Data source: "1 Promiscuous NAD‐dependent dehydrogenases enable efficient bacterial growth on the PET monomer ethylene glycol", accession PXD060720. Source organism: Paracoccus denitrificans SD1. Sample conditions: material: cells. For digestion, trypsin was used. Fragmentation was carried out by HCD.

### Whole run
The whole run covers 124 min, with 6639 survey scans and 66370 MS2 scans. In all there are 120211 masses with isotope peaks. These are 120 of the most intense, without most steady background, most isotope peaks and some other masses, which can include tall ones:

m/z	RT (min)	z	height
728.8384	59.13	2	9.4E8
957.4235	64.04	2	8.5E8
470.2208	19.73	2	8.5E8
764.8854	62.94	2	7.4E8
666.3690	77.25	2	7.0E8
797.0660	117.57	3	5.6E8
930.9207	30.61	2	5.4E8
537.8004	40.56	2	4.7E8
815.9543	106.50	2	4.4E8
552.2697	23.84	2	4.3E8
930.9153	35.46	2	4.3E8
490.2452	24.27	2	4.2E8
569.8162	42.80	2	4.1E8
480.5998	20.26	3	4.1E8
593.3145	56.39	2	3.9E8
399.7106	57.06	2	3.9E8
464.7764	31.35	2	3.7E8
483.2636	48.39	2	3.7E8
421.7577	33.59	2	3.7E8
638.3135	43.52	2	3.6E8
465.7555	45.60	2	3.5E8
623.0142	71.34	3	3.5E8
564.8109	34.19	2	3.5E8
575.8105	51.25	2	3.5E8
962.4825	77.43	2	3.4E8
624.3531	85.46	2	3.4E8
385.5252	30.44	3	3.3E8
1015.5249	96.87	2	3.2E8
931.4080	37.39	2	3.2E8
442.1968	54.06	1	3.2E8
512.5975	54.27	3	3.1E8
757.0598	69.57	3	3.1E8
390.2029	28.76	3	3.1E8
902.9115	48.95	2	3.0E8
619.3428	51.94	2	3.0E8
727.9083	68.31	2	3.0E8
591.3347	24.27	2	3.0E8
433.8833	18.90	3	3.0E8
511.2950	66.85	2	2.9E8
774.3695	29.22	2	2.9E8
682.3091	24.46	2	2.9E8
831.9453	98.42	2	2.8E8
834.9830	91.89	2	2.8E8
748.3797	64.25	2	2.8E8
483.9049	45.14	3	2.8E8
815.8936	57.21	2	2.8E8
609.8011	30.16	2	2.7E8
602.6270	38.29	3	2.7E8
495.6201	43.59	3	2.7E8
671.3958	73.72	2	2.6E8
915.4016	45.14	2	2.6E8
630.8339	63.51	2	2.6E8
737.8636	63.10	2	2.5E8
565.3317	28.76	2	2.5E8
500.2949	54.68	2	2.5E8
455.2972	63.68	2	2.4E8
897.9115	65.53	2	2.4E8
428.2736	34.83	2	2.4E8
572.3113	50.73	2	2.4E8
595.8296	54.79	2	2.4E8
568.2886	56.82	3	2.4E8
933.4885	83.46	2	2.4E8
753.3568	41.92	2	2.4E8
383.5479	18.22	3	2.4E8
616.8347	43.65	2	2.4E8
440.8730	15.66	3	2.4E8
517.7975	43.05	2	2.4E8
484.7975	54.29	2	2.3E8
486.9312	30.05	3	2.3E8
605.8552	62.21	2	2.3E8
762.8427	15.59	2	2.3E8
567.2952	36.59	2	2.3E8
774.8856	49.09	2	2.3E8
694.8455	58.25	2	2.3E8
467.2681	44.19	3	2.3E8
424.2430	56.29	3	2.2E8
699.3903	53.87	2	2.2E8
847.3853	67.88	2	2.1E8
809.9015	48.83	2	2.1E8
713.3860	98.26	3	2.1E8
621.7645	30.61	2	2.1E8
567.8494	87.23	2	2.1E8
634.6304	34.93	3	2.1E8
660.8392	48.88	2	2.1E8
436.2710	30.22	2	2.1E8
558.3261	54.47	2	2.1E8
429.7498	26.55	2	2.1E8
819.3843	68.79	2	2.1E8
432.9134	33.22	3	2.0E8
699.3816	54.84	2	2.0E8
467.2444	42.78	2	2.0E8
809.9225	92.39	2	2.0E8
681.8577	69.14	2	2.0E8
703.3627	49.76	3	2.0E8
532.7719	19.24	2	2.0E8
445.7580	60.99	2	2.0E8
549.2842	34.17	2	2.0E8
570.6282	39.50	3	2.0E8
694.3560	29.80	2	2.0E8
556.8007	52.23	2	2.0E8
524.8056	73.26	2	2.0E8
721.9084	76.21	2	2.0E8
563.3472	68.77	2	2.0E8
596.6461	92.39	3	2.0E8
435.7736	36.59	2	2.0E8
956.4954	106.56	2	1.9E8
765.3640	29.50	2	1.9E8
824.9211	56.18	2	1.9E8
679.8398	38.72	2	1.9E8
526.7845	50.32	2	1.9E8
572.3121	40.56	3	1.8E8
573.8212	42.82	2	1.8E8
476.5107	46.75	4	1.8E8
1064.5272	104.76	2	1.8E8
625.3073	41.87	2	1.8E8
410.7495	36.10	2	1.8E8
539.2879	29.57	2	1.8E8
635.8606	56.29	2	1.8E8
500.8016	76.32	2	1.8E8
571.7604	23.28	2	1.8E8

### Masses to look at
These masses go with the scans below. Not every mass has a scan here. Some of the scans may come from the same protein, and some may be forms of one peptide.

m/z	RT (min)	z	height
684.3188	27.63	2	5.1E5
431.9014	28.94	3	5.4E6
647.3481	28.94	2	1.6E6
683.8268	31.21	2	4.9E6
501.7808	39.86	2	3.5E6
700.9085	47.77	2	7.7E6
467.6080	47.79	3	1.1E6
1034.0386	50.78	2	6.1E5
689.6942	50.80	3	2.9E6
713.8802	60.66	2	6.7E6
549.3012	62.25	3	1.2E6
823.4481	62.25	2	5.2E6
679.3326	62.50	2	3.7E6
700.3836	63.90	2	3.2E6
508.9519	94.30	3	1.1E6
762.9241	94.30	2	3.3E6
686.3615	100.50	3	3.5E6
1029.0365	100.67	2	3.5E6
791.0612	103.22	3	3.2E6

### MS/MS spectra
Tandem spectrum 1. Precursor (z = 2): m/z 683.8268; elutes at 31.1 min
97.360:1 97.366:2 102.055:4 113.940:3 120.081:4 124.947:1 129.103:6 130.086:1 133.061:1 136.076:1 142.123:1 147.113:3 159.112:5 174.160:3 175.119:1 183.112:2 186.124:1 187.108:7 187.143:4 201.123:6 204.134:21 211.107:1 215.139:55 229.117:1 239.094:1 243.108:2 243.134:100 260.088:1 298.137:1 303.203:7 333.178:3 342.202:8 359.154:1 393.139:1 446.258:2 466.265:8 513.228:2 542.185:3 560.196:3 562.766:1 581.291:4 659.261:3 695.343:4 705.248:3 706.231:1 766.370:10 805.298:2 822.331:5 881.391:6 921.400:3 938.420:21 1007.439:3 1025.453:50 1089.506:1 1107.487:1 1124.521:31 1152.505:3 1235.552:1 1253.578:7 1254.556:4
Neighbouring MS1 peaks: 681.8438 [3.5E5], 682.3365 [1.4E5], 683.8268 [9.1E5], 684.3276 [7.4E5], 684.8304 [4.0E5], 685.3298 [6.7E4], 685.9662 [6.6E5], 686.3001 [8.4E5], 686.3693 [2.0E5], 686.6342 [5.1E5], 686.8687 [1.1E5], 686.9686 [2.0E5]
Proposed peptide: IEVSGDANDYVGK
ID confidence: 0.99
Runners-up: none
Source protein: Glutamate synthase [NADPH] large chain (Pden_0488, A1AZA6)
Peak annotations: 102.055 [Imm-E]; 129.103 [y1-H2O]; 130.086 [y1-NH3]; 136.076 [Imm-Y]; 147.113 [y1]; 186.124 [y2-H2O]; 187.108 [y2-NH3]; 201.123 [int EV-CO]; 204.134 [y2]; 211.107 [int EV-H2O]; 215.139 [a2]; 229.117 [int EV]; 243.134 [b2]; 260.088 [int SGD]; 303.203 [y3]; 342.202 [b3]; 359.154 [int VSGD]; 393.139 [int NDY]; 466.265 [y4]; 513.228 [y10²⁺]; 562.766 [y11²⁺]; 581.291 [y5]; 766.370 [y7]; 881.391 [y8]; 921.400 [y9-NH3]; 938.420 [y9]; 1007.439 [y10-H2O]; 1025.453 [y10]; 1107.487 [y11-NH3]; 1124.521 [y11]; 1235.552 [y12-H2O]

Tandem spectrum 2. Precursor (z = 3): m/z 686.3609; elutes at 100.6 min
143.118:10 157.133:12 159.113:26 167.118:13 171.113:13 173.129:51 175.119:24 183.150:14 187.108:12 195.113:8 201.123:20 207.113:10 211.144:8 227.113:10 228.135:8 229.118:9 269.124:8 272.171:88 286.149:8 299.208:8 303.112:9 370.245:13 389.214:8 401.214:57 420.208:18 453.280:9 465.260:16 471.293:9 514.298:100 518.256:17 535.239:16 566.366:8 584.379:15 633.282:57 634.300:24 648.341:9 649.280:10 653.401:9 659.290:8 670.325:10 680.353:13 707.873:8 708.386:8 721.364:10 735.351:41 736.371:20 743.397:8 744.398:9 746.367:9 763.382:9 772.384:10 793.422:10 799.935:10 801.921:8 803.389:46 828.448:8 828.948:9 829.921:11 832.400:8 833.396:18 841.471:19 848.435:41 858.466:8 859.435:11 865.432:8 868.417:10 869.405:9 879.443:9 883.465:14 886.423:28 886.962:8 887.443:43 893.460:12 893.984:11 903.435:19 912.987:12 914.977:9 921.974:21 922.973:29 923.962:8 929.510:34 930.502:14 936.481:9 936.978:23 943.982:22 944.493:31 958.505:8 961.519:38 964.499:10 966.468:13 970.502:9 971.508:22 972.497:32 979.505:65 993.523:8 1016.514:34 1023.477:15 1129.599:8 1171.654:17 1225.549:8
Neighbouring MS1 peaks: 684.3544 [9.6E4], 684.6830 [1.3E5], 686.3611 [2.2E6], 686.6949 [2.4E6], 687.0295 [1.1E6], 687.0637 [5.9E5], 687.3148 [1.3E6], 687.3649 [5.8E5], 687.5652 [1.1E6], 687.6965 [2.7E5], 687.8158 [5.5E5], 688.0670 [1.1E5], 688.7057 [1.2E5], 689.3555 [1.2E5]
Proposed peptide: SLDDLDLNPLLITVDGSEK
ID confidence: 0.99
Runners-up: none
Source protein: Glutamate synthase [NADPH] large chain (Pden_0488, A1AZA6)
Peak annotations: 173.129 [a2]; 201.123 [b2]; 420.208 [y4]; 535.239 [y5]; 634.300 [y6]; 659.290 [b6]; 680.353 [precursor-H2O³⁺]; 735.351 [y7]; 848.435 [y8]; 886.423 [b8]; 944.493 [y9-NH3]; 961.519 [y9]; 1171.654 [y11]
Probably co-isolated: RFGLDGGEALIPAMEQIIK (3+), giving 832.400 [b8]; 903.435 [b9]; 929.510 [y8]; 1016.514 [b10]; 1129.599 [b11]

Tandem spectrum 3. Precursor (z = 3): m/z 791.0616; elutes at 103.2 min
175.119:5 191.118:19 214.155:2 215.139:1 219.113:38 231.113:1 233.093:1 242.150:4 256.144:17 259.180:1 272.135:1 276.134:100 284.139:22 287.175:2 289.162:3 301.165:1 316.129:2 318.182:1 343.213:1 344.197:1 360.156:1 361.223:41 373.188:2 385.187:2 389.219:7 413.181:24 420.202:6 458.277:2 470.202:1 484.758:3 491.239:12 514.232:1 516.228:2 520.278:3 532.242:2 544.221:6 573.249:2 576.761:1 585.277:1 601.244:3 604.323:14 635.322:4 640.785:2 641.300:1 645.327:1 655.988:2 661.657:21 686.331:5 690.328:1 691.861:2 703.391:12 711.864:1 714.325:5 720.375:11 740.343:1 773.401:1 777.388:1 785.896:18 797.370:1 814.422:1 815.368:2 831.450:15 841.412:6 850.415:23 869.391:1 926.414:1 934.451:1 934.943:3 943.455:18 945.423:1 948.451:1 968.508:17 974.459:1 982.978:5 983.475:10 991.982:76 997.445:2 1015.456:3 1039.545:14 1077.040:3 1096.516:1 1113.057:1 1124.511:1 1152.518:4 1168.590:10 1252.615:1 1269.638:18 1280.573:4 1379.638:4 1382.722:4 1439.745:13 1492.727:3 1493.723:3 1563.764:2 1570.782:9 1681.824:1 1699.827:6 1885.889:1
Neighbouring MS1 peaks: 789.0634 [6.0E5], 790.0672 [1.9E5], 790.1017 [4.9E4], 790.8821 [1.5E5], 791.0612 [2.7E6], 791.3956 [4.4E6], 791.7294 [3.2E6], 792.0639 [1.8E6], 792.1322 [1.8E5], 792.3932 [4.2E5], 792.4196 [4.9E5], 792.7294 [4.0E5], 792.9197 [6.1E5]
Proposed peptide: FAGLPWEMGLTEAHQVLAMNR
ID confidence: 0.99
Runners-up: none
Source protein: Glutamate synthase [NADPH] large chain (Pden_0488, A1AZA6)
Peak annotations: 175.119 [y1]; 191.118 [a2]; 215.139 [int LT]; 219.113 [b2]; 242.150 [int AGL]; 256.144 [int PW-CO]; 272.135 [y2-NH3]; 276.134 [b3]; 284.139 [int PW]; 289.162 [y2]; 316.129 [int WE]; 361.223 [a4]; 389.219 [b4]; 413.181 [int PWE]; 420.202 [y3]; 484.758 [y8²⁺]; 491.239 [y4]; 520.278 [y9²⁺]; 544.221 [int PWEM]; 601.244 [int PWEMG]; 604.323 [y5]; 635.322 [y11²⁺]; 691.861 [y12²⁺]; 703.391 [y6]; 711.864 [y13-NH3²⁺]; 714.325 [int PWEMGL]; 720.375 [y13²⁺]; 777.388 [y14-NH3²⁺]; 785.896 [y14²⁺]; 814.422 [y7-NH3]; 831.450 [y7]; 841.412 [y15-H2O²⁺]; 850.415 [y15²⁺]; 934.451 [y16-H2O²⁺]; 934.943 [y16-NH3²⁺]; 943.455 [y16²⁺]; 968.508 [y8]; 982.978 [y17-H2O²⁺]; 983.475 [y17-NH3²⁺]; 991.982 [y17²⁺]; 1039.545 [y9]; 1077.040 [y19²⁺]; 1168.590 [y10]; 1252.615 [y11-NH3]; 1269.638 [y11]; 1382.722 [y12]; 1439.745 [y13]; 1570.782 [y14]; 1681.824 [y15-H2O]; 1699.827 [y15]; 1885.889 [y16]

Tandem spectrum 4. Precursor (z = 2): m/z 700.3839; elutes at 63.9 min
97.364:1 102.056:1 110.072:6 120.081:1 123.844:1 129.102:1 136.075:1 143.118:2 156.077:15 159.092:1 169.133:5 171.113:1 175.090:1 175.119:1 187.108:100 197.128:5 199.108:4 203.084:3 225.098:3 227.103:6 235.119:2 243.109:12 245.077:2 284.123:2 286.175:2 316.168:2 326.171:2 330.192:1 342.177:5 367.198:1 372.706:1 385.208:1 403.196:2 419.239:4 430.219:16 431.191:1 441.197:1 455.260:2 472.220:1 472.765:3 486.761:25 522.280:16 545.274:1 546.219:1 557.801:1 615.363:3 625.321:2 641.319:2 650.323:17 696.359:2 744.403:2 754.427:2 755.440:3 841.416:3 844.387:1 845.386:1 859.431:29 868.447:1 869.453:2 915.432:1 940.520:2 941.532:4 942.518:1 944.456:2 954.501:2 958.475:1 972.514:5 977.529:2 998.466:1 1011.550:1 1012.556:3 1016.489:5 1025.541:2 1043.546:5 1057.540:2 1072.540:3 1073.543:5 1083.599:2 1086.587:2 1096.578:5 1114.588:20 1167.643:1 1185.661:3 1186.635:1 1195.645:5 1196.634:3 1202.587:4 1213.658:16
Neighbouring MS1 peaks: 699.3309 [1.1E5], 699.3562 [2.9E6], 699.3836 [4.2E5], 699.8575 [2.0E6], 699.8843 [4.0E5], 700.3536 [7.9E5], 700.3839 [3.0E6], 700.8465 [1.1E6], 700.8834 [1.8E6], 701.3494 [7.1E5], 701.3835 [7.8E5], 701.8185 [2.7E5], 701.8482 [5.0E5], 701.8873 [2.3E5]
Proposed peptide: HPIAPVEDLAAVPA
ID confidence: 0.99
Runners-up: none
Source protein: Glutamate synthase [NADPH] large chain (Pden_0488, A1AZA6)
Peak annotations: 102.056 [Imm-E]; 110.072 [Imm-H]; 143.118 [int AV-CO]; 169.133 [int PV-CO]; 171.113 [int AV]; 187.108 [y2]; 197.128 [int PV]; 235.119 [b2]; 245.077 [int ED]; 286.175 [y3]; 326.171 [int PVE]; 330.192 [b3-H2O]; 372.706 [b7²⁺]; 419.239 [b4]; 430.219 [b8²⁺]; 441.197 [int PVED]; 486.761 [b9²⁺]; 522.280 [b10²⁺]; 557.801 [b11²⁺]; 615.363 [b6]; 625.321 [int PVEDLA]; 744.403 [b7]; 841.416 [b8-H2O]; 859.431 [b8]; 954.501 [b9-H2O]; 972.514 [b9]; 1025.541 [b10-H2O]; 1043.546 [b10]; 1086.587 [a11]; 1096.578 [b11-H2O]; 1114.588 [b11]; 1185.661 [a12]; 1195.645 [b12-H2O]; 1213.658 [b12]

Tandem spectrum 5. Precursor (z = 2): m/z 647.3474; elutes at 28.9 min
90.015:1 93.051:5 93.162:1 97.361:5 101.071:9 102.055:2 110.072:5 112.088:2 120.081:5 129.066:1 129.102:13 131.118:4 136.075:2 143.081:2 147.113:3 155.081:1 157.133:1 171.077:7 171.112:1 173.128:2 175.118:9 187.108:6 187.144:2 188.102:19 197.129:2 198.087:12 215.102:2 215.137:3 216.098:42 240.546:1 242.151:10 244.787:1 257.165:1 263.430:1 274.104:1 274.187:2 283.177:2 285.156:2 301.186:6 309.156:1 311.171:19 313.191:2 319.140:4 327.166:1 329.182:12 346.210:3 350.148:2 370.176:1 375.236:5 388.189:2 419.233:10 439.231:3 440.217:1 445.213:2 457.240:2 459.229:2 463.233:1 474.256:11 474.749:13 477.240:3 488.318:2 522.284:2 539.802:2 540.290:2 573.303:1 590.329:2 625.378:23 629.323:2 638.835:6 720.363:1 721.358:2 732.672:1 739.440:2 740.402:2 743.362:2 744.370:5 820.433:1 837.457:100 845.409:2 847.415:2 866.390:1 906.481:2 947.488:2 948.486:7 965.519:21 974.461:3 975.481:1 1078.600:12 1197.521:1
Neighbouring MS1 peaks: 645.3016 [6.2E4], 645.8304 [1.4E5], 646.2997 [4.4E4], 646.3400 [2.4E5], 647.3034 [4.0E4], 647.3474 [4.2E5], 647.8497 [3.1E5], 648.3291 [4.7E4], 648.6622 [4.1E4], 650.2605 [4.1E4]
Proposed peptide: NTLQPDHLTVR
ID confidence: 0.99
Runners-up: none
Source protein: Glutamate synthase [NADPH] large chain (Pden_0488, A1AZA6)
Peak annotations: 101.071 [Imm-Q]; 110.072 [Imm-H]; 112.088 [Imm-R-NH3]; 175.118 [y1]; 187.144 [int TL-CO]; 188.102 [a2]; 197.129 [int TL-H2O]; 198.087 [b2-H2O]; 215.137 [int TL]; 216.098 [b2]; 242.151 [int LQ]; 274.187 [y2]; 301.186 [a3]; 311.171 [b3-H2O]; 313.191 [y5²⁺]; 329.182 [b3]; 350.148 [int PDH]; 375.236 [y3]; 419.233 [y7²⁺]; 439.231 [b4-H2O]; 440.217 [b4-NH3]; 457.240 [b4]; 463.233 [int PDHL]; 474.256 [y8-H2O²⁺]; 474.749 [y8-NH3²⁺]; 488.318 [y4]; 539.802 [y9²⁺]; 590.329 [y10²⁺]; 625.378 [y5]; 638.835 [precursor-NH3²⁺]; 740.402 [y6]; 820.433 [y7-NH3]; 837.457 [y7]; 948.486 [y8-NH3]; 965.519 [y8]; 1078.600 [y9]

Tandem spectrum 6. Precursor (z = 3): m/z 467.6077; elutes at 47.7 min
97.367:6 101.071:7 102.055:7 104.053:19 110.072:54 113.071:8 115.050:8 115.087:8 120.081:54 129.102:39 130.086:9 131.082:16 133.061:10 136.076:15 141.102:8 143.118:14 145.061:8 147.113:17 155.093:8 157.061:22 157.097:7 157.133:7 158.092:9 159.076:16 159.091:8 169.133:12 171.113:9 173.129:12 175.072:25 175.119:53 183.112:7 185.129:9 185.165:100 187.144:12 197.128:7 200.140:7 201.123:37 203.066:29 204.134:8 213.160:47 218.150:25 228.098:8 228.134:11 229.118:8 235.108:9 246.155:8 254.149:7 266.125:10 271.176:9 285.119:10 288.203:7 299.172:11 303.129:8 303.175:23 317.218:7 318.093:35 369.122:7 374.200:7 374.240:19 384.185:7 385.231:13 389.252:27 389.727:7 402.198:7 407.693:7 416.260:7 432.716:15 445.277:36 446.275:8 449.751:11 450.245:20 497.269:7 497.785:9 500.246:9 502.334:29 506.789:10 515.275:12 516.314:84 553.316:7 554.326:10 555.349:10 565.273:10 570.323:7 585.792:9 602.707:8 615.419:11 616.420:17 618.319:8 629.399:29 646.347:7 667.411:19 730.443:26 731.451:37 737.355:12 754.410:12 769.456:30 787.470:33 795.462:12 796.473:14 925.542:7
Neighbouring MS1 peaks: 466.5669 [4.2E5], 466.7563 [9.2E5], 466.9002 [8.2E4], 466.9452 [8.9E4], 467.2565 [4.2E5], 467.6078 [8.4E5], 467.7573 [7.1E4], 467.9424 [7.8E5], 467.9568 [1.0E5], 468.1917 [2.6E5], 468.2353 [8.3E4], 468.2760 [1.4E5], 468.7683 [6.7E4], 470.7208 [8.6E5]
Proposed peptide: LVASSGVGTIAAGVAK
ID confidence: 0.99
Runners-up: none
Source protein: Glutamate synthase [NADPH] large chain (Pden_0488, A1AZA6)
Peak annotations: 129.102 [y1-H2O]; 130.086 [y1-NH3]; 147.113 [y1]; 185.165 [a2]; 200.140 [y2-H2O]; 201.123 [y2-NH3]; 213.160 [b2]; 218.150 [y2]; 228.134 [int AGV]; 299.172 [int AAGV]; 303.129 [int ASSG]; 317.218 [y3]; 374.240 [y4]; 385.231 [y9-H2O²⁺]; 445.277 [y5]; 497.269 [b6-H2O]; 506.789 [y12-H2O²⁺]; 516.314 [y6]; 629.399 [y7]; 730.443 [y8]; 754.410 [b9-H2O]; 769.456 [y9-H2O]; 787.470 [y9]; 925.542 [y11-H2O]

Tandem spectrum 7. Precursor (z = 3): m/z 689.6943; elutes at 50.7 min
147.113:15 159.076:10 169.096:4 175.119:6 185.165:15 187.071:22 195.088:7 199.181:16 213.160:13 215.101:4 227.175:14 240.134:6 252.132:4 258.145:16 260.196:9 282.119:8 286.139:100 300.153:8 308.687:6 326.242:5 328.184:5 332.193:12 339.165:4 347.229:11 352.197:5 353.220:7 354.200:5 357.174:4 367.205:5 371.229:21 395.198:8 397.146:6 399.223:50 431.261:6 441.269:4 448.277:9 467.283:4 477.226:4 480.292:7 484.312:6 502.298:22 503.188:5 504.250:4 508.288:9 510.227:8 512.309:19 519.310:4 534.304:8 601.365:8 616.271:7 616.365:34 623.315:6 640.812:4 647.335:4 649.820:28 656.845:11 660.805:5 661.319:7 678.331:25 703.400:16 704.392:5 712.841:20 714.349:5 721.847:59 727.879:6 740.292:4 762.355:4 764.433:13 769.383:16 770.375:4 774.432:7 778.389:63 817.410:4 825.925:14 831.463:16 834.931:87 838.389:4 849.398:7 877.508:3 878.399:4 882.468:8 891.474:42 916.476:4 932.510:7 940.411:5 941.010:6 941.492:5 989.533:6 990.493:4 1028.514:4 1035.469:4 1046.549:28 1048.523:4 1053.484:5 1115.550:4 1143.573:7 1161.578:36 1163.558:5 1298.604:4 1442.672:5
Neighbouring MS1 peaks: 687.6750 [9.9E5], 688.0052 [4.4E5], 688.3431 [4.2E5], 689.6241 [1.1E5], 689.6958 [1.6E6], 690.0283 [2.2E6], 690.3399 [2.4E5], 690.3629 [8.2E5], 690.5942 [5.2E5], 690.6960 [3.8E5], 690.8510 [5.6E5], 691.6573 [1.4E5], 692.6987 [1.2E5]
Proposed peptide: ADVILISGHN(+0.98)GGTGASPATSIK
ID confidence: 0.99
Runners-up: none
Source protein: Glutamate synthase [NADPH] large chain (Pden_0488, A1AZA6)
Peak annotations: 147.113 [y1]; 159.076 [a2]; 169.096 [int PA]; 185.165 [int VI-CO]; 187.071 [b2]; 195.088 [int GH]; 199.181 [int IL-CO]; 213.160 [int VI]; 215.101 [int DV]; 227.175 [int IL]; 258.145 [a3]; 260.196 [y2]; 282.119 [int SGH]; 286.139 [b3]; 308.687 [y6²⁺]; 326.242 [int VIL]; 328.184 [int DVI]; 347.229 [y3]; 357.174 [int SPAT]; 371.229 [a4]; 397.146 [int SGHN(+0.98)]; 399.223 [b4]; 441.269 [int DVIL]; 448.277 [y4]; 484.312 [a5]; 512.309 [b5]; 519.310 [y5]; 616.365 [y6]; 640.812 [y14-H2O²⁺]; 649.820 [y14²⁺]; 678.331 [y15²⁺]; 703.400 [y7]; 712.841 [y16-H2O²⁺]; 721.847 [y16²⁺]; 769.383 [y17-H2O²⁺]; 774.432 [y8]; 778.389 [y17²⁺]; 825.925 [y18-H2O²⁺]; 831.463 [y9]; 834.931 [y18²⁺]; 882.468 [y19-H2O²⁺]; 891.474 [y19²⁺]; 932.510 [y10]; 941.010 [y20²⁺]; 989.533 [y11]; 1046.549 [y12]; 1143.573 [y13-H2O]; 1161.578 [y13]

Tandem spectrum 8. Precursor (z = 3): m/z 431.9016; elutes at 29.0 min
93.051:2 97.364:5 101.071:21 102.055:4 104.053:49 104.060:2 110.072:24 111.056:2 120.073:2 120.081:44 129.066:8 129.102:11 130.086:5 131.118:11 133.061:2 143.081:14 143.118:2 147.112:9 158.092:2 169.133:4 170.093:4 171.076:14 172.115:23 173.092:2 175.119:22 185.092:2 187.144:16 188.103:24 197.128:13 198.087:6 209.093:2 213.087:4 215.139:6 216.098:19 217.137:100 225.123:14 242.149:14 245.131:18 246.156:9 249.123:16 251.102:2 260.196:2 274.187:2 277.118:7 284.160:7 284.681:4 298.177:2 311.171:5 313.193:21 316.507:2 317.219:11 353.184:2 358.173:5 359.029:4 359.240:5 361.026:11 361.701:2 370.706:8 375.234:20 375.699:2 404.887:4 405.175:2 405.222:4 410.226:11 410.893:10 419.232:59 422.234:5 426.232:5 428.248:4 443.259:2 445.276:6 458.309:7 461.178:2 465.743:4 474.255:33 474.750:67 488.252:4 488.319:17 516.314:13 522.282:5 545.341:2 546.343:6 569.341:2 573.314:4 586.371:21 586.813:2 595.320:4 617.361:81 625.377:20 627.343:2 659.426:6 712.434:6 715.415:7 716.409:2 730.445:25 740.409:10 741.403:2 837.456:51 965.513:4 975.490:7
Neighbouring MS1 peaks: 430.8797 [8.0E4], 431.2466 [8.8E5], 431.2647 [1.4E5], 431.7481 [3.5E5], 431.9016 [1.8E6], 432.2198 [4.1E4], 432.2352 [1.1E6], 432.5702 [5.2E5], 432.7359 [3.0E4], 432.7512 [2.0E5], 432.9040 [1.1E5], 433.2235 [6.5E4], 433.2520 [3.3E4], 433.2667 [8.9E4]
Same neutral mass as scan 5, at another charge and at about the same time. The peaks in common include that scan's y3, y4, y5, y5²⁺, y6, y7, y7²⁺ and y8.
Proposed peptide: NTLQPDHLTVR
ID confidence: 0.99
Runners-up: none
Source protein: Glutamate synthase [NADPH] large chain (Pden_0488, A1AZA6)
Peak annotations: 101.071 [Imm-Q]; 110.072 [Imm-H]; 158.092 [y1-NH3]; 175.119 [y1]; 188.103 [a2]; 198.087 [b2-H2O]; 216.098 [b2]; 274.187 [y2]; 311.171 [b3-H2O]; 313.193 [y5²⁺]; 361.701 [y6-H2O²⁺]; 370.706 [y6²⁺]; 375.234 [y3]; 410.226 [y7-H2O²⁺]; 419.232 [y7²⁺]; 474.255 [y8-H2O²⁺]; 474.750 [y8-NH3²⁺]; 488.319 [y4]; 625.377 [y5]; 740.409 [y6]; 837.456 [y7]; 965.513 [y8]
Probably co-isolated: MLTAQGLK (2+), giving 147.112 [y1]; 245.131 [b2]; 260.196 [y2]; 317.219 [y3]; 445.276 [y4]; 516.314 [y5]; 617.361 [y6]; 730.445 [y7]

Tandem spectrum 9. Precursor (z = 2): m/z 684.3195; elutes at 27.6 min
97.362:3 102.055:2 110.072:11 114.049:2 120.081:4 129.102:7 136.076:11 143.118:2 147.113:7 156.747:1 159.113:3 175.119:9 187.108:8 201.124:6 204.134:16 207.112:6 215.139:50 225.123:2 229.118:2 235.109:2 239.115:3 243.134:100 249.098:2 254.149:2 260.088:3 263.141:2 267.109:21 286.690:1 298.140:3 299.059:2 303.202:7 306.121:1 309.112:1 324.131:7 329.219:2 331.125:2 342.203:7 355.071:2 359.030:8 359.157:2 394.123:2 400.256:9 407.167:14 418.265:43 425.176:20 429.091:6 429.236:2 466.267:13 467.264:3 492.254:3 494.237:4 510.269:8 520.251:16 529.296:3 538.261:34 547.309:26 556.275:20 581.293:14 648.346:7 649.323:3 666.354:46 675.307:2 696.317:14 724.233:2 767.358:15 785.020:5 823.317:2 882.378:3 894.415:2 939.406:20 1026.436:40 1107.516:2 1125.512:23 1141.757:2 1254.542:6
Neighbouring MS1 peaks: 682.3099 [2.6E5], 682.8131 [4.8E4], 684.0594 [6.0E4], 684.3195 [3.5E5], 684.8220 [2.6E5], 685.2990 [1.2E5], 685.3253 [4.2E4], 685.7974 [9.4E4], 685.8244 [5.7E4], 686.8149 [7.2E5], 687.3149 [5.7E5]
Compared with scan 1, this peptide measures about 0.99 Da heavier. Recurring here: that scan's b2, b3, y1, y2, y3, y4 and y5. Moved by the same mass: that scan's y7 to 767.358, y8 to 882.378, y9 to 939.406, y10 to 1026.436, y11 to 1125.512.
Proposed peptide: IEVSGDAN(+0.98)DYVGK
ID confidence: 0.99
Runners-up: none
Source protein: Glutamate synthase [NADPH] large chain (Pden_0488, A1AZA6)
Peak annotations: 102.055 [Imm-E]; 129.102 [y1-H2O]; 136.076 [Imm-Y]; 147.113 [y1]; 187.108 [y2-NH3]; 201.124 [int EV-CO]; 204.134 [y2]; 215.139 [a2]; 225.123 [b2-H2O]; 229.118 [int EV]; 243.134 [b2]; 260.088 [int SGD]; 263.141 [int YV]; 303.202 [y3]; 331.125 [int SGDA]; 342.203 [b3]; 359.157 [int VSGD]; 394.123 [int N(+0.98)DY]; 429.236 [b4]; 466.267 [y4]; 581.293 [y5]; 696.317 [y6]; 767.358 [y7]; 882.378 [y8]; 939.406 [y9]; 1026.436 [y10]; 1125.512 [y11]; 1254.542 [y12]

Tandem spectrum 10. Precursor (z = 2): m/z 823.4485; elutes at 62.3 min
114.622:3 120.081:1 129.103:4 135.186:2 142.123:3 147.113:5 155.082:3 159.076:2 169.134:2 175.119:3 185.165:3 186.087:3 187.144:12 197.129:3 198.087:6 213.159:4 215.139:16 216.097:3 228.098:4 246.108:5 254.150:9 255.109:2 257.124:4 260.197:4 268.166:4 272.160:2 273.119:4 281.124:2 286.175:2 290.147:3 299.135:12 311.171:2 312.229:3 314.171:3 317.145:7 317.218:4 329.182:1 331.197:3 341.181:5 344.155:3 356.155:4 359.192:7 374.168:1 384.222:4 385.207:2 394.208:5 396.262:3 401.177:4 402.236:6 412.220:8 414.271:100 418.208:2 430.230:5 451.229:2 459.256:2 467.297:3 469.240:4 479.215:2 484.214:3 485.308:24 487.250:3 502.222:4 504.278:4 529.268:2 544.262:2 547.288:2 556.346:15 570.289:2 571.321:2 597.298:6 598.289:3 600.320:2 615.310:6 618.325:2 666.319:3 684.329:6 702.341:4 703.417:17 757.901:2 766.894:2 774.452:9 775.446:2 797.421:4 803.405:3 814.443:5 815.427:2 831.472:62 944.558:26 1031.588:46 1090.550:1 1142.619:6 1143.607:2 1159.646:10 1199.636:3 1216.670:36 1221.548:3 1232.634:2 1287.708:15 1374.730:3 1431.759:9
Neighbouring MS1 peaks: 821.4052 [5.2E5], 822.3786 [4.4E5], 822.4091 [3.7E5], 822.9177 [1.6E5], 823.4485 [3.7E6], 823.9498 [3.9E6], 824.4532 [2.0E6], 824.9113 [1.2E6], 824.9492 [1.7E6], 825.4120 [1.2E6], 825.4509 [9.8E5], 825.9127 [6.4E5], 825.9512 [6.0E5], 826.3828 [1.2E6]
Proposed peptide: LTGSAGQSLGAFAAPGLK
ID confidence: 0.99
Runners-up: none
Source protein: Glutamate synthase [NADPH] large chain (Pden_0488, A1AZA6)
Peak annotations: 120.081 [Imm-F]; 129.103 [y1-H2O]; 147.113 [y1]; 155.082 [int PG]; 159.076 [int TG]; 186.087 [int GQ]; 187.144 [a2]; 197.129 [b2-H2O]; 198.087 [int QS-H2O]; 215.139 [b2]; 216.097 [int QS]; 228.098 [int TGS-H2O]; 246.108 [int TGS]; 254.150 [b3-H2O]; 255.109 [int GQS-H2O]; 257.124 [int AGQ]; 260.197 [y2]; 268.166 [int PGL]; 272.160 [b3]; 273.119 [int GQS]; 311.171 [int QSL-H2O]; 317.145 [int TGSA]; 317.218 [y3]; 329.182 [int QSL]; 331.197 [a4]; 341.181 [b4-H2O]; 344.155 [int SAGQ]; 359.192 [b4]; 396.262 [y4-H2O]; 402.236 [a5]; 412.220 [b5-H2O]; 414.271 [y4]; 430.230 [b5]; 459.256 [a6]; 469.240 [b6-H2O]; 485.308 [y5]; 487.250 [b6]; 556.346 [y6]; 571.321 [y12-H2O²⁺]; 597.298 [b7-H2O]; 598.289 [b7-NH3]; 600.320 [y13-NH3²⁺]; 615.310 [b7]; 684.329 [b8-H2O]; 702.341 [b8]; 703.417 [y7]; 757.901 [y17-H2O²⁺]; 774.452 [y8]; 797.421 [b9-H2O]; 814.443 [precursor-H2O²⁺]; 815.427 [b9]; 831.472 [y9]; 944.558 [y10]; 1031.588 [y11]; 1090.550 [b12]; 1142.619 [y12-NH3]; 1159.646 [y12]; 1199.636 [y13-NH3]; 1216.670 [y13]; 1232.634 [b14]; 1287.708 [y14]; 1374.730 [y15]; 1431.759 [y16]

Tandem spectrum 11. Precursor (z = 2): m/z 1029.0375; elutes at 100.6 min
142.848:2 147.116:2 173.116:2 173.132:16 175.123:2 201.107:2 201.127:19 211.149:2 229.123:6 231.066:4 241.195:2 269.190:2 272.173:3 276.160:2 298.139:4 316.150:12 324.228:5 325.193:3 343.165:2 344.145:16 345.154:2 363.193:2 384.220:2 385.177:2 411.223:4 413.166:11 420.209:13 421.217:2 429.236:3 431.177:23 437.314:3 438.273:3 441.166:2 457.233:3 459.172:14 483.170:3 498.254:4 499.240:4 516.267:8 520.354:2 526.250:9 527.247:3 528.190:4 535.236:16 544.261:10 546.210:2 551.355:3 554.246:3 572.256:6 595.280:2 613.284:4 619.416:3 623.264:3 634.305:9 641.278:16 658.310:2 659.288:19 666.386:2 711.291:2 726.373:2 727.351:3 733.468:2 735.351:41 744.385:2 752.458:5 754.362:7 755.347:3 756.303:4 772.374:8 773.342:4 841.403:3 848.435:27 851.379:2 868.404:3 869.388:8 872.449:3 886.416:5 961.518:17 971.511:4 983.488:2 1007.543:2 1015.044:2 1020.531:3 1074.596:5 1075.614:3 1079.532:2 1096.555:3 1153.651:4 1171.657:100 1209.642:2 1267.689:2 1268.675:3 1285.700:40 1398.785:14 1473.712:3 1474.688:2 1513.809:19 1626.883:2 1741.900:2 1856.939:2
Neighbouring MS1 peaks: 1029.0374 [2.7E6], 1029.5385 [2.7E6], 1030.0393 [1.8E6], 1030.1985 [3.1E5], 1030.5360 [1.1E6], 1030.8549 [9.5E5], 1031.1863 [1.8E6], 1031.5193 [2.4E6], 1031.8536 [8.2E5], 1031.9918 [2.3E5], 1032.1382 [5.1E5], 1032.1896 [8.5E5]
Same neutral mass as scan 2, in a different charge state and at about the same time. Recurring here: scan 2's b8, y4, y5, y6, y7, y8, y9 and y11.
Proposed peptide: SLDDLDLNPLLITVDGSEK
ID confidence: 0.99
Runners-up: none
Source protein: Glutamate synthase [NADPH] large chain (Pden_0488, A1AZA6)
Peak annotations: 298.139 [b3-H2O]; 316.150 [b3]; 324.228 [int PLL]; 344.145 [int LDD]; 413.166 [b4-H2O]; 420.209 [y4]; 429.236 [int ITVD]; 431.177 [b4]; 437.314 [int PLLI]; 438.273 [int LNPL]; 457.233 [int LDDL]; 459.172 [int DDLD]; 516.267 [a5]; 526.250 [b5-H2O]; 535.236 [y5]; 544.261 [b5]; 634.305 [y6]; 641.278 [b6-H2O]; 659.288 [b6]; 735.351 [y7]; 754.362 [b7-H2O]; 772.374 [b7]; 848.435 [y8]; 868.404 [b8-H2O]; 869.388 [b8-NH3]; 886.416 [b8]; 961.518 [y9]; 1020.531 [precursor-NH3²⁺]; 1074.596 [y10]; 1079.532 [b10-NH3]; 1096.555 [b10]; 1153.651 [y11-H2O]; 1171.657 [y11]; 1209.642 [b11]; 1267.689 [y12-H2O]; 1268.675 [y12-NH3]; 1285.700 [y12]; 1398.785 [y13]; 1513.809 [y14]; 1626.883 [y15]; 1856.939 [y17]

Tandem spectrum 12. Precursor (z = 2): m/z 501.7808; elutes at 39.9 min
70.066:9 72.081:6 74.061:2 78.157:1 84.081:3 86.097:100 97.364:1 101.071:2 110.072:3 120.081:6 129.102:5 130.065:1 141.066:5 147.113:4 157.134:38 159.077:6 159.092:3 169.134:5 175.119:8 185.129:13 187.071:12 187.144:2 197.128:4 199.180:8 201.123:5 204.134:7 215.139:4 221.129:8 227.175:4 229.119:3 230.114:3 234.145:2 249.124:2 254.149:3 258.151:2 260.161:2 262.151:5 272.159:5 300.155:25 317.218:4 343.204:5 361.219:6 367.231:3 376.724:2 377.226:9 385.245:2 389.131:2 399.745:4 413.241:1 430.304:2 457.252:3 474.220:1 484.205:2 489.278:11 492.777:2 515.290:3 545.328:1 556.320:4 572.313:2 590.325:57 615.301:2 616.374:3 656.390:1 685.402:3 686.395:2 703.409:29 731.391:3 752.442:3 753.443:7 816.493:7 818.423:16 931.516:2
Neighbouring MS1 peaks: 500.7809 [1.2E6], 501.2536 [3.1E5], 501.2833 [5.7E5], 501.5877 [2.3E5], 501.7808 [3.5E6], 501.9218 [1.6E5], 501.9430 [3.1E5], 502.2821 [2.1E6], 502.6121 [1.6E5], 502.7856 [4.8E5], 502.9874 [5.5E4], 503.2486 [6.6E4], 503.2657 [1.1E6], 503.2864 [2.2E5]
Proposed peptide: ADLLTQVSR
ID confidence: 0.99
Runners-up: none
Source protein: Glutamate synthase [NADPH] large chain (Pden_0488, A1AZA6)
Peak annotations: 72.081 [Imm-V]; 74.061 [Imm-T]; 86.097 [Imm-L/I]; 101.071 [Imm-Q]; 159.077 [a2]; 175.119 [y1]; 187.071 [b2]; 187.144 [int LT-CO]; 197.128 [int LT-H2O]; 199.180 [int LL-CO]; 201.123 [int DL-CO]; 215.139 [int LT]; 227.175 [int LL]; 229.119 [int DL]; 230.114 [int TQ]; 262.151 [y2]; 272.159 [a3]; 300.155 [b3]; 361.219 [y3]; 385.245 [a4]; 399.745 [y7-H2O²⁺]; 413.241 [b4]; 489.278 [y4]; 492.777 [precursor-H2O²⁺]; 572.313 [y5-H2O]; 590.325 [y5]; 685.402 [y6-H2O]; 703.409 [y6]; 816.493 [y7]; 931.516 [y8]

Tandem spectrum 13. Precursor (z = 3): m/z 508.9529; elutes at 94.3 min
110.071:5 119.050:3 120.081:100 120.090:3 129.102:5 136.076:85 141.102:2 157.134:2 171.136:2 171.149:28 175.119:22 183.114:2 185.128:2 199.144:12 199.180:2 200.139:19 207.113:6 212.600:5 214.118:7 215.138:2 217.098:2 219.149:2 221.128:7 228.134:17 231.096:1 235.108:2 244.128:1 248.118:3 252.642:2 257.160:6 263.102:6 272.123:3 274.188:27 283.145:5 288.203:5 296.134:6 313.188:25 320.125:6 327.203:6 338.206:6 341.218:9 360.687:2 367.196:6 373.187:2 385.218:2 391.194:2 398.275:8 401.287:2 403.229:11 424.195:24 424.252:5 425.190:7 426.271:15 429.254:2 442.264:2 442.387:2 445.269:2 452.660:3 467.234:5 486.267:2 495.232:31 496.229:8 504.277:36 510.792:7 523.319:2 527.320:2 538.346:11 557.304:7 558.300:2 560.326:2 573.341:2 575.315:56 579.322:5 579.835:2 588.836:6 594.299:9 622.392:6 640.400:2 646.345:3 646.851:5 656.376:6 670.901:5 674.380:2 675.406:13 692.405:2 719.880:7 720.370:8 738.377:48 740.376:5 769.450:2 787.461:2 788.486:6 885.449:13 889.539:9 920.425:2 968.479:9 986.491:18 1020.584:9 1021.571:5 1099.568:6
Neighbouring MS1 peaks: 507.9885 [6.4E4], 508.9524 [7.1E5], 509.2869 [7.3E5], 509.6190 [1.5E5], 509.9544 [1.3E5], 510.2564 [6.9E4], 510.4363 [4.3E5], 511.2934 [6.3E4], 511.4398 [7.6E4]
Proposed peptide: VVNLITFYATEVR
ID confidence: 0.99
Runners-up: none
Source protein: Glutamate synthase [NADPH] large chain (Pden_0488, A1AZA6)
Peak annotations: 120.081 [Imm-F]; 136.076 [Imm-Y]; 171.149 [a2]; 175.119 [y1]; 199.144 [b2]; 200.139 [int NL-CO]; 207.113 [int YA-CO]; 214.118 [int VN]; 215.138 [int IT]; 228.134 [int NL]; 231.096 [int TE]; 235.108 [int YA]; 244.128 [y4-NH3²⁺]; 252.642 [y4²⁺]; 257.160 [y2-NH3]; 274.188 [y2]; 313.188 [b3]; 327.203 [int VNL]; 341.218 [int NLI]; 360.687 [y6-H2O²⁺]; 385.218 [y3-H2O]; 398.275 [a4]; 403.229 [y3]; 426.271 [b4]; 442.264 [int NLIT]; 486.267 [y4-H2O]; 504.277 [y4]; 557.304 [y5-H2O]; 575.315 [y5]; 622.392 [b6-H2O]; 640.400 [b6]; 720.370 [y6-H2O]; 738.377 [y6]; 885.449 [y7]; 968.479 [y8-H2O]; 986.491 [y8]; 1021.571 [b9]; 1099.568 [y9]

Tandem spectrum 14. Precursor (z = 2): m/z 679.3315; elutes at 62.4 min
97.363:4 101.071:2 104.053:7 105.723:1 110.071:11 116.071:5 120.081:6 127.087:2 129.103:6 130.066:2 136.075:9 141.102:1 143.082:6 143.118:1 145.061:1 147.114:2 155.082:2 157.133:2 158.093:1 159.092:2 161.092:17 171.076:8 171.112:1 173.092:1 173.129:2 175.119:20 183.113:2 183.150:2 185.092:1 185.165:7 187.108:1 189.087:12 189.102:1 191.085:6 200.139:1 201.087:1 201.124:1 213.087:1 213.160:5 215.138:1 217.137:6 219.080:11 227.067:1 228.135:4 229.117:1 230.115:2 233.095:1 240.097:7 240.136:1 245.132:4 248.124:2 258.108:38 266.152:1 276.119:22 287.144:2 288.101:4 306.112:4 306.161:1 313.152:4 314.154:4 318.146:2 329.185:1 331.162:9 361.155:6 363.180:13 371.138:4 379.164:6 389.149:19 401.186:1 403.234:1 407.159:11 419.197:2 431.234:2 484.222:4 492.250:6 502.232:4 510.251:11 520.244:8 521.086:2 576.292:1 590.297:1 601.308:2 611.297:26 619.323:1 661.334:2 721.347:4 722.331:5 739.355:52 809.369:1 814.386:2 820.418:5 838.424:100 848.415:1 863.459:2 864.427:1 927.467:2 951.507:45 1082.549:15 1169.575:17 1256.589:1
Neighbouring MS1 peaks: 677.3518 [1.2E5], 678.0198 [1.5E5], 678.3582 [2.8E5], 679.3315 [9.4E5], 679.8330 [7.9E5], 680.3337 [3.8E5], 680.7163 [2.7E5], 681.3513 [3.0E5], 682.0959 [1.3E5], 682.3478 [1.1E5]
Proposed peptide: TSSMIVQTFGMR
ID confidence: 0.99
Runners-up: none
Source protein: Glutamate synthase [NADPH] large chain (Pden_0488, A1AZA6)
Peak annotations: 101.071 [Imm-Q]; 104.053 [Imm-M]; 120.081 [Imm-F]; 158.093 [y1-NH3]; 161.092 [a2]; 171.076 [b2-H2O]; 175.119 [y1]; 185.165 [int IV-CO]; 189.087 [b2]; 191.085 [int SM-CO]; 200.139 [int VQ-CO]; 213.160 [int IV]; 217.137 [int MI-CO]; 219.080 [int SM]; 228.135 [int VQ]; 230.115 [int QT]; 245.132 [int MI]; 248.124 [a3]; 258.108 [b3-H2O]; 276.119 [b3]; 288.101 [int SSM-H2O]; 306.112 [int SSM]; 306.161 [y2]; 363.180 [y3]; 379.164 [a4]; 389.149 [b4-H2O]; 407.159 [b4]; 419.197 [int SSMI]; 431.234 [int SMIV]; 492.250 [a5]; 502.232 [b5-H2O]; 510.251 [y4]; 520.244 [b5]; 576.292 [y10-H2O²⁺]; 611.297 [y5]; 721.347 [y6-H2O]; 722.331 [y6-NH3]; 739.355 [y6]; 820.418 [y7-H2O]; 838.424 [y7]; 848.415 [b8]; 951.507 [y8]; 1082.549 [y9]; 1169.575 [y10]

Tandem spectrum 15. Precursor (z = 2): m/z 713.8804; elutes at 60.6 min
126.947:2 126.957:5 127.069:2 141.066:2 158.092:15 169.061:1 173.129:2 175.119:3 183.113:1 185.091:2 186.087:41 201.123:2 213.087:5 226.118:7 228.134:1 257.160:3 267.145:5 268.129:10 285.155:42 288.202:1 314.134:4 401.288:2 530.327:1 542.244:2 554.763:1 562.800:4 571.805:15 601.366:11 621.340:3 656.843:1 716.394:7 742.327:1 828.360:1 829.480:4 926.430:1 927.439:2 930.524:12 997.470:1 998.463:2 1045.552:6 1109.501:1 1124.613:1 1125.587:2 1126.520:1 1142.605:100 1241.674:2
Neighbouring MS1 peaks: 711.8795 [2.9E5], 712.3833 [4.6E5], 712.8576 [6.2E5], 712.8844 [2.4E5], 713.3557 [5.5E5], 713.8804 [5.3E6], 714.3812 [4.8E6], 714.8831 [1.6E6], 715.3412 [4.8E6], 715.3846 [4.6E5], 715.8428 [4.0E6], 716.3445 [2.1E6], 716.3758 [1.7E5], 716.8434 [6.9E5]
Proposed peptide: NAVPDTLDAEIIR
ID confidence: 0.99
Runners-up: none
Source protein: Glutamate synthase [NADPH] large chain (Pden_0488, A1AZA6)
Peak annotations: 158.092 [a2]; 169.061 [b2-NH3]; 175.119 [y1]; 185.091 [int PD-CO]; 186.087 [b2]; 213.087 [int PD]; 257.160 [a3]; 267.145 [b3-H2O]; 268.129 [b3-NH3]; 285.155 [b3]; 288.202 [y2]; 314.134 [int PDT]; 401.288 [y3]; 530.327 [y4]; 542.244 [int PDTLD]; 562.800 [y10-H2O²⁺]; 571.805 [y10²⁺]; 601.366 [y5]; 621.340 [y11²⁺]; 716.394 [y6]; 829.480 [y7]; 930.524 [y8]; 1045.552 [y9]; 1125.587 [y10-NH3]; 1142.605 [y10]; 1241.674 [y11]

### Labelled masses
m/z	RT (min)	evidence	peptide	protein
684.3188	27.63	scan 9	IEVSGDAN(+0.98)DYVGK	Glutamate synthase [NADPH] large chain (A1AZA6)
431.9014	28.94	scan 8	NTLQPDHLTVR	Glutamate synthase [NADPH] large chain (A1AZA6)
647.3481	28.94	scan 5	NTLQPDHLTVR	Glutamate synthase [NADPH] large chain (A1AZA6)
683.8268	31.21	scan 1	IEVSGDANDYVGK	Glutamate synthase [NADPH] large chain (A1AZA6)
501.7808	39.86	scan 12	ADLLTQVSR	Glutamate synthase [NADPH] large chain (A1AZA6)
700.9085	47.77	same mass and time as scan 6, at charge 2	LVASSGVGTIAAGVAK	Glutamate synthase [NADPH] large chain (A1AZA6)
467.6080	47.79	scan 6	LVASSGVGTIAAGVAK	Glutamate synthase [NADPH] large chain (A1AZA6)
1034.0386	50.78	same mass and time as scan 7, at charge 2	ADVILISGHN(+0.98)GGTGASPATSIK	Glutamate synthase [NADPH] large chain (A1AZA6)
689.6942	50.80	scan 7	ADVILISGHN(+0.98)GGTGASPATSIK	Glutamate synthase [NADPH] large chain (A1AZA6)
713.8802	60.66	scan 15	NAVPDTLDAEIIR	Glutamate synthase [NADPH] large chain (A1AZA6)
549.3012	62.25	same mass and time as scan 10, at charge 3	LTGSAGQSLGAFAAPGLK	Glutamate synthase [NADPH] large chain (A1AZA6)
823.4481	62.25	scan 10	LTGSAGQSLGAFAAPGLK	Glutamate synthase [NADPH] large chain (A1AZA6)
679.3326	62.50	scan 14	TSSMIVQTFGMR	Glutamate synthase [NADPH] large chain (A1AZA6)
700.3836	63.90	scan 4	HPIAPVEDLAAVPA	Glutamate synthase [NADPH] large chain (A1AZA6)
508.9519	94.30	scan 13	VVNLITFYATEVR	Glutamate synthase [NADPH] large chain (A1AZA6)
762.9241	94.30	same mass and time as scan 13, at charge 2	VVNLITFYATEVR	Glutamate synthase [NADPH] large chain (A1AZA6)
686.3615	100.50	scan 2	SLDDLDLNPLLITVDGSEK	Glutamate synthase [NADPH] large chain (A1AZA6)
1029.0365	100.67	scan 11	SLDDLDLNPLLITVDGSEK	Glutamate synthase [NADPH] large chain (A1AZA6)
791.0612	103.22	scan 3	FAGLPWEMGLTEAHQVLAMNR	Glutamate synthase [NADPH] large chain (A1AZA6)

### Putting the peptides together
- Scans 1, 2, 3, 4, 5, 6, 7, 8, 9, 10, 11, 12, 13, 14 and 15: 12 peptides of Glutamate synthase [NADPH] large chain (Pden_0488, A1AZA6). These scans cover residues 1033-1048, 1051-1093, 1168-1180, 1198-1206, 1210-1228, 1238-1250, 1279-1332 and 1502-1515 of its 1516 residues.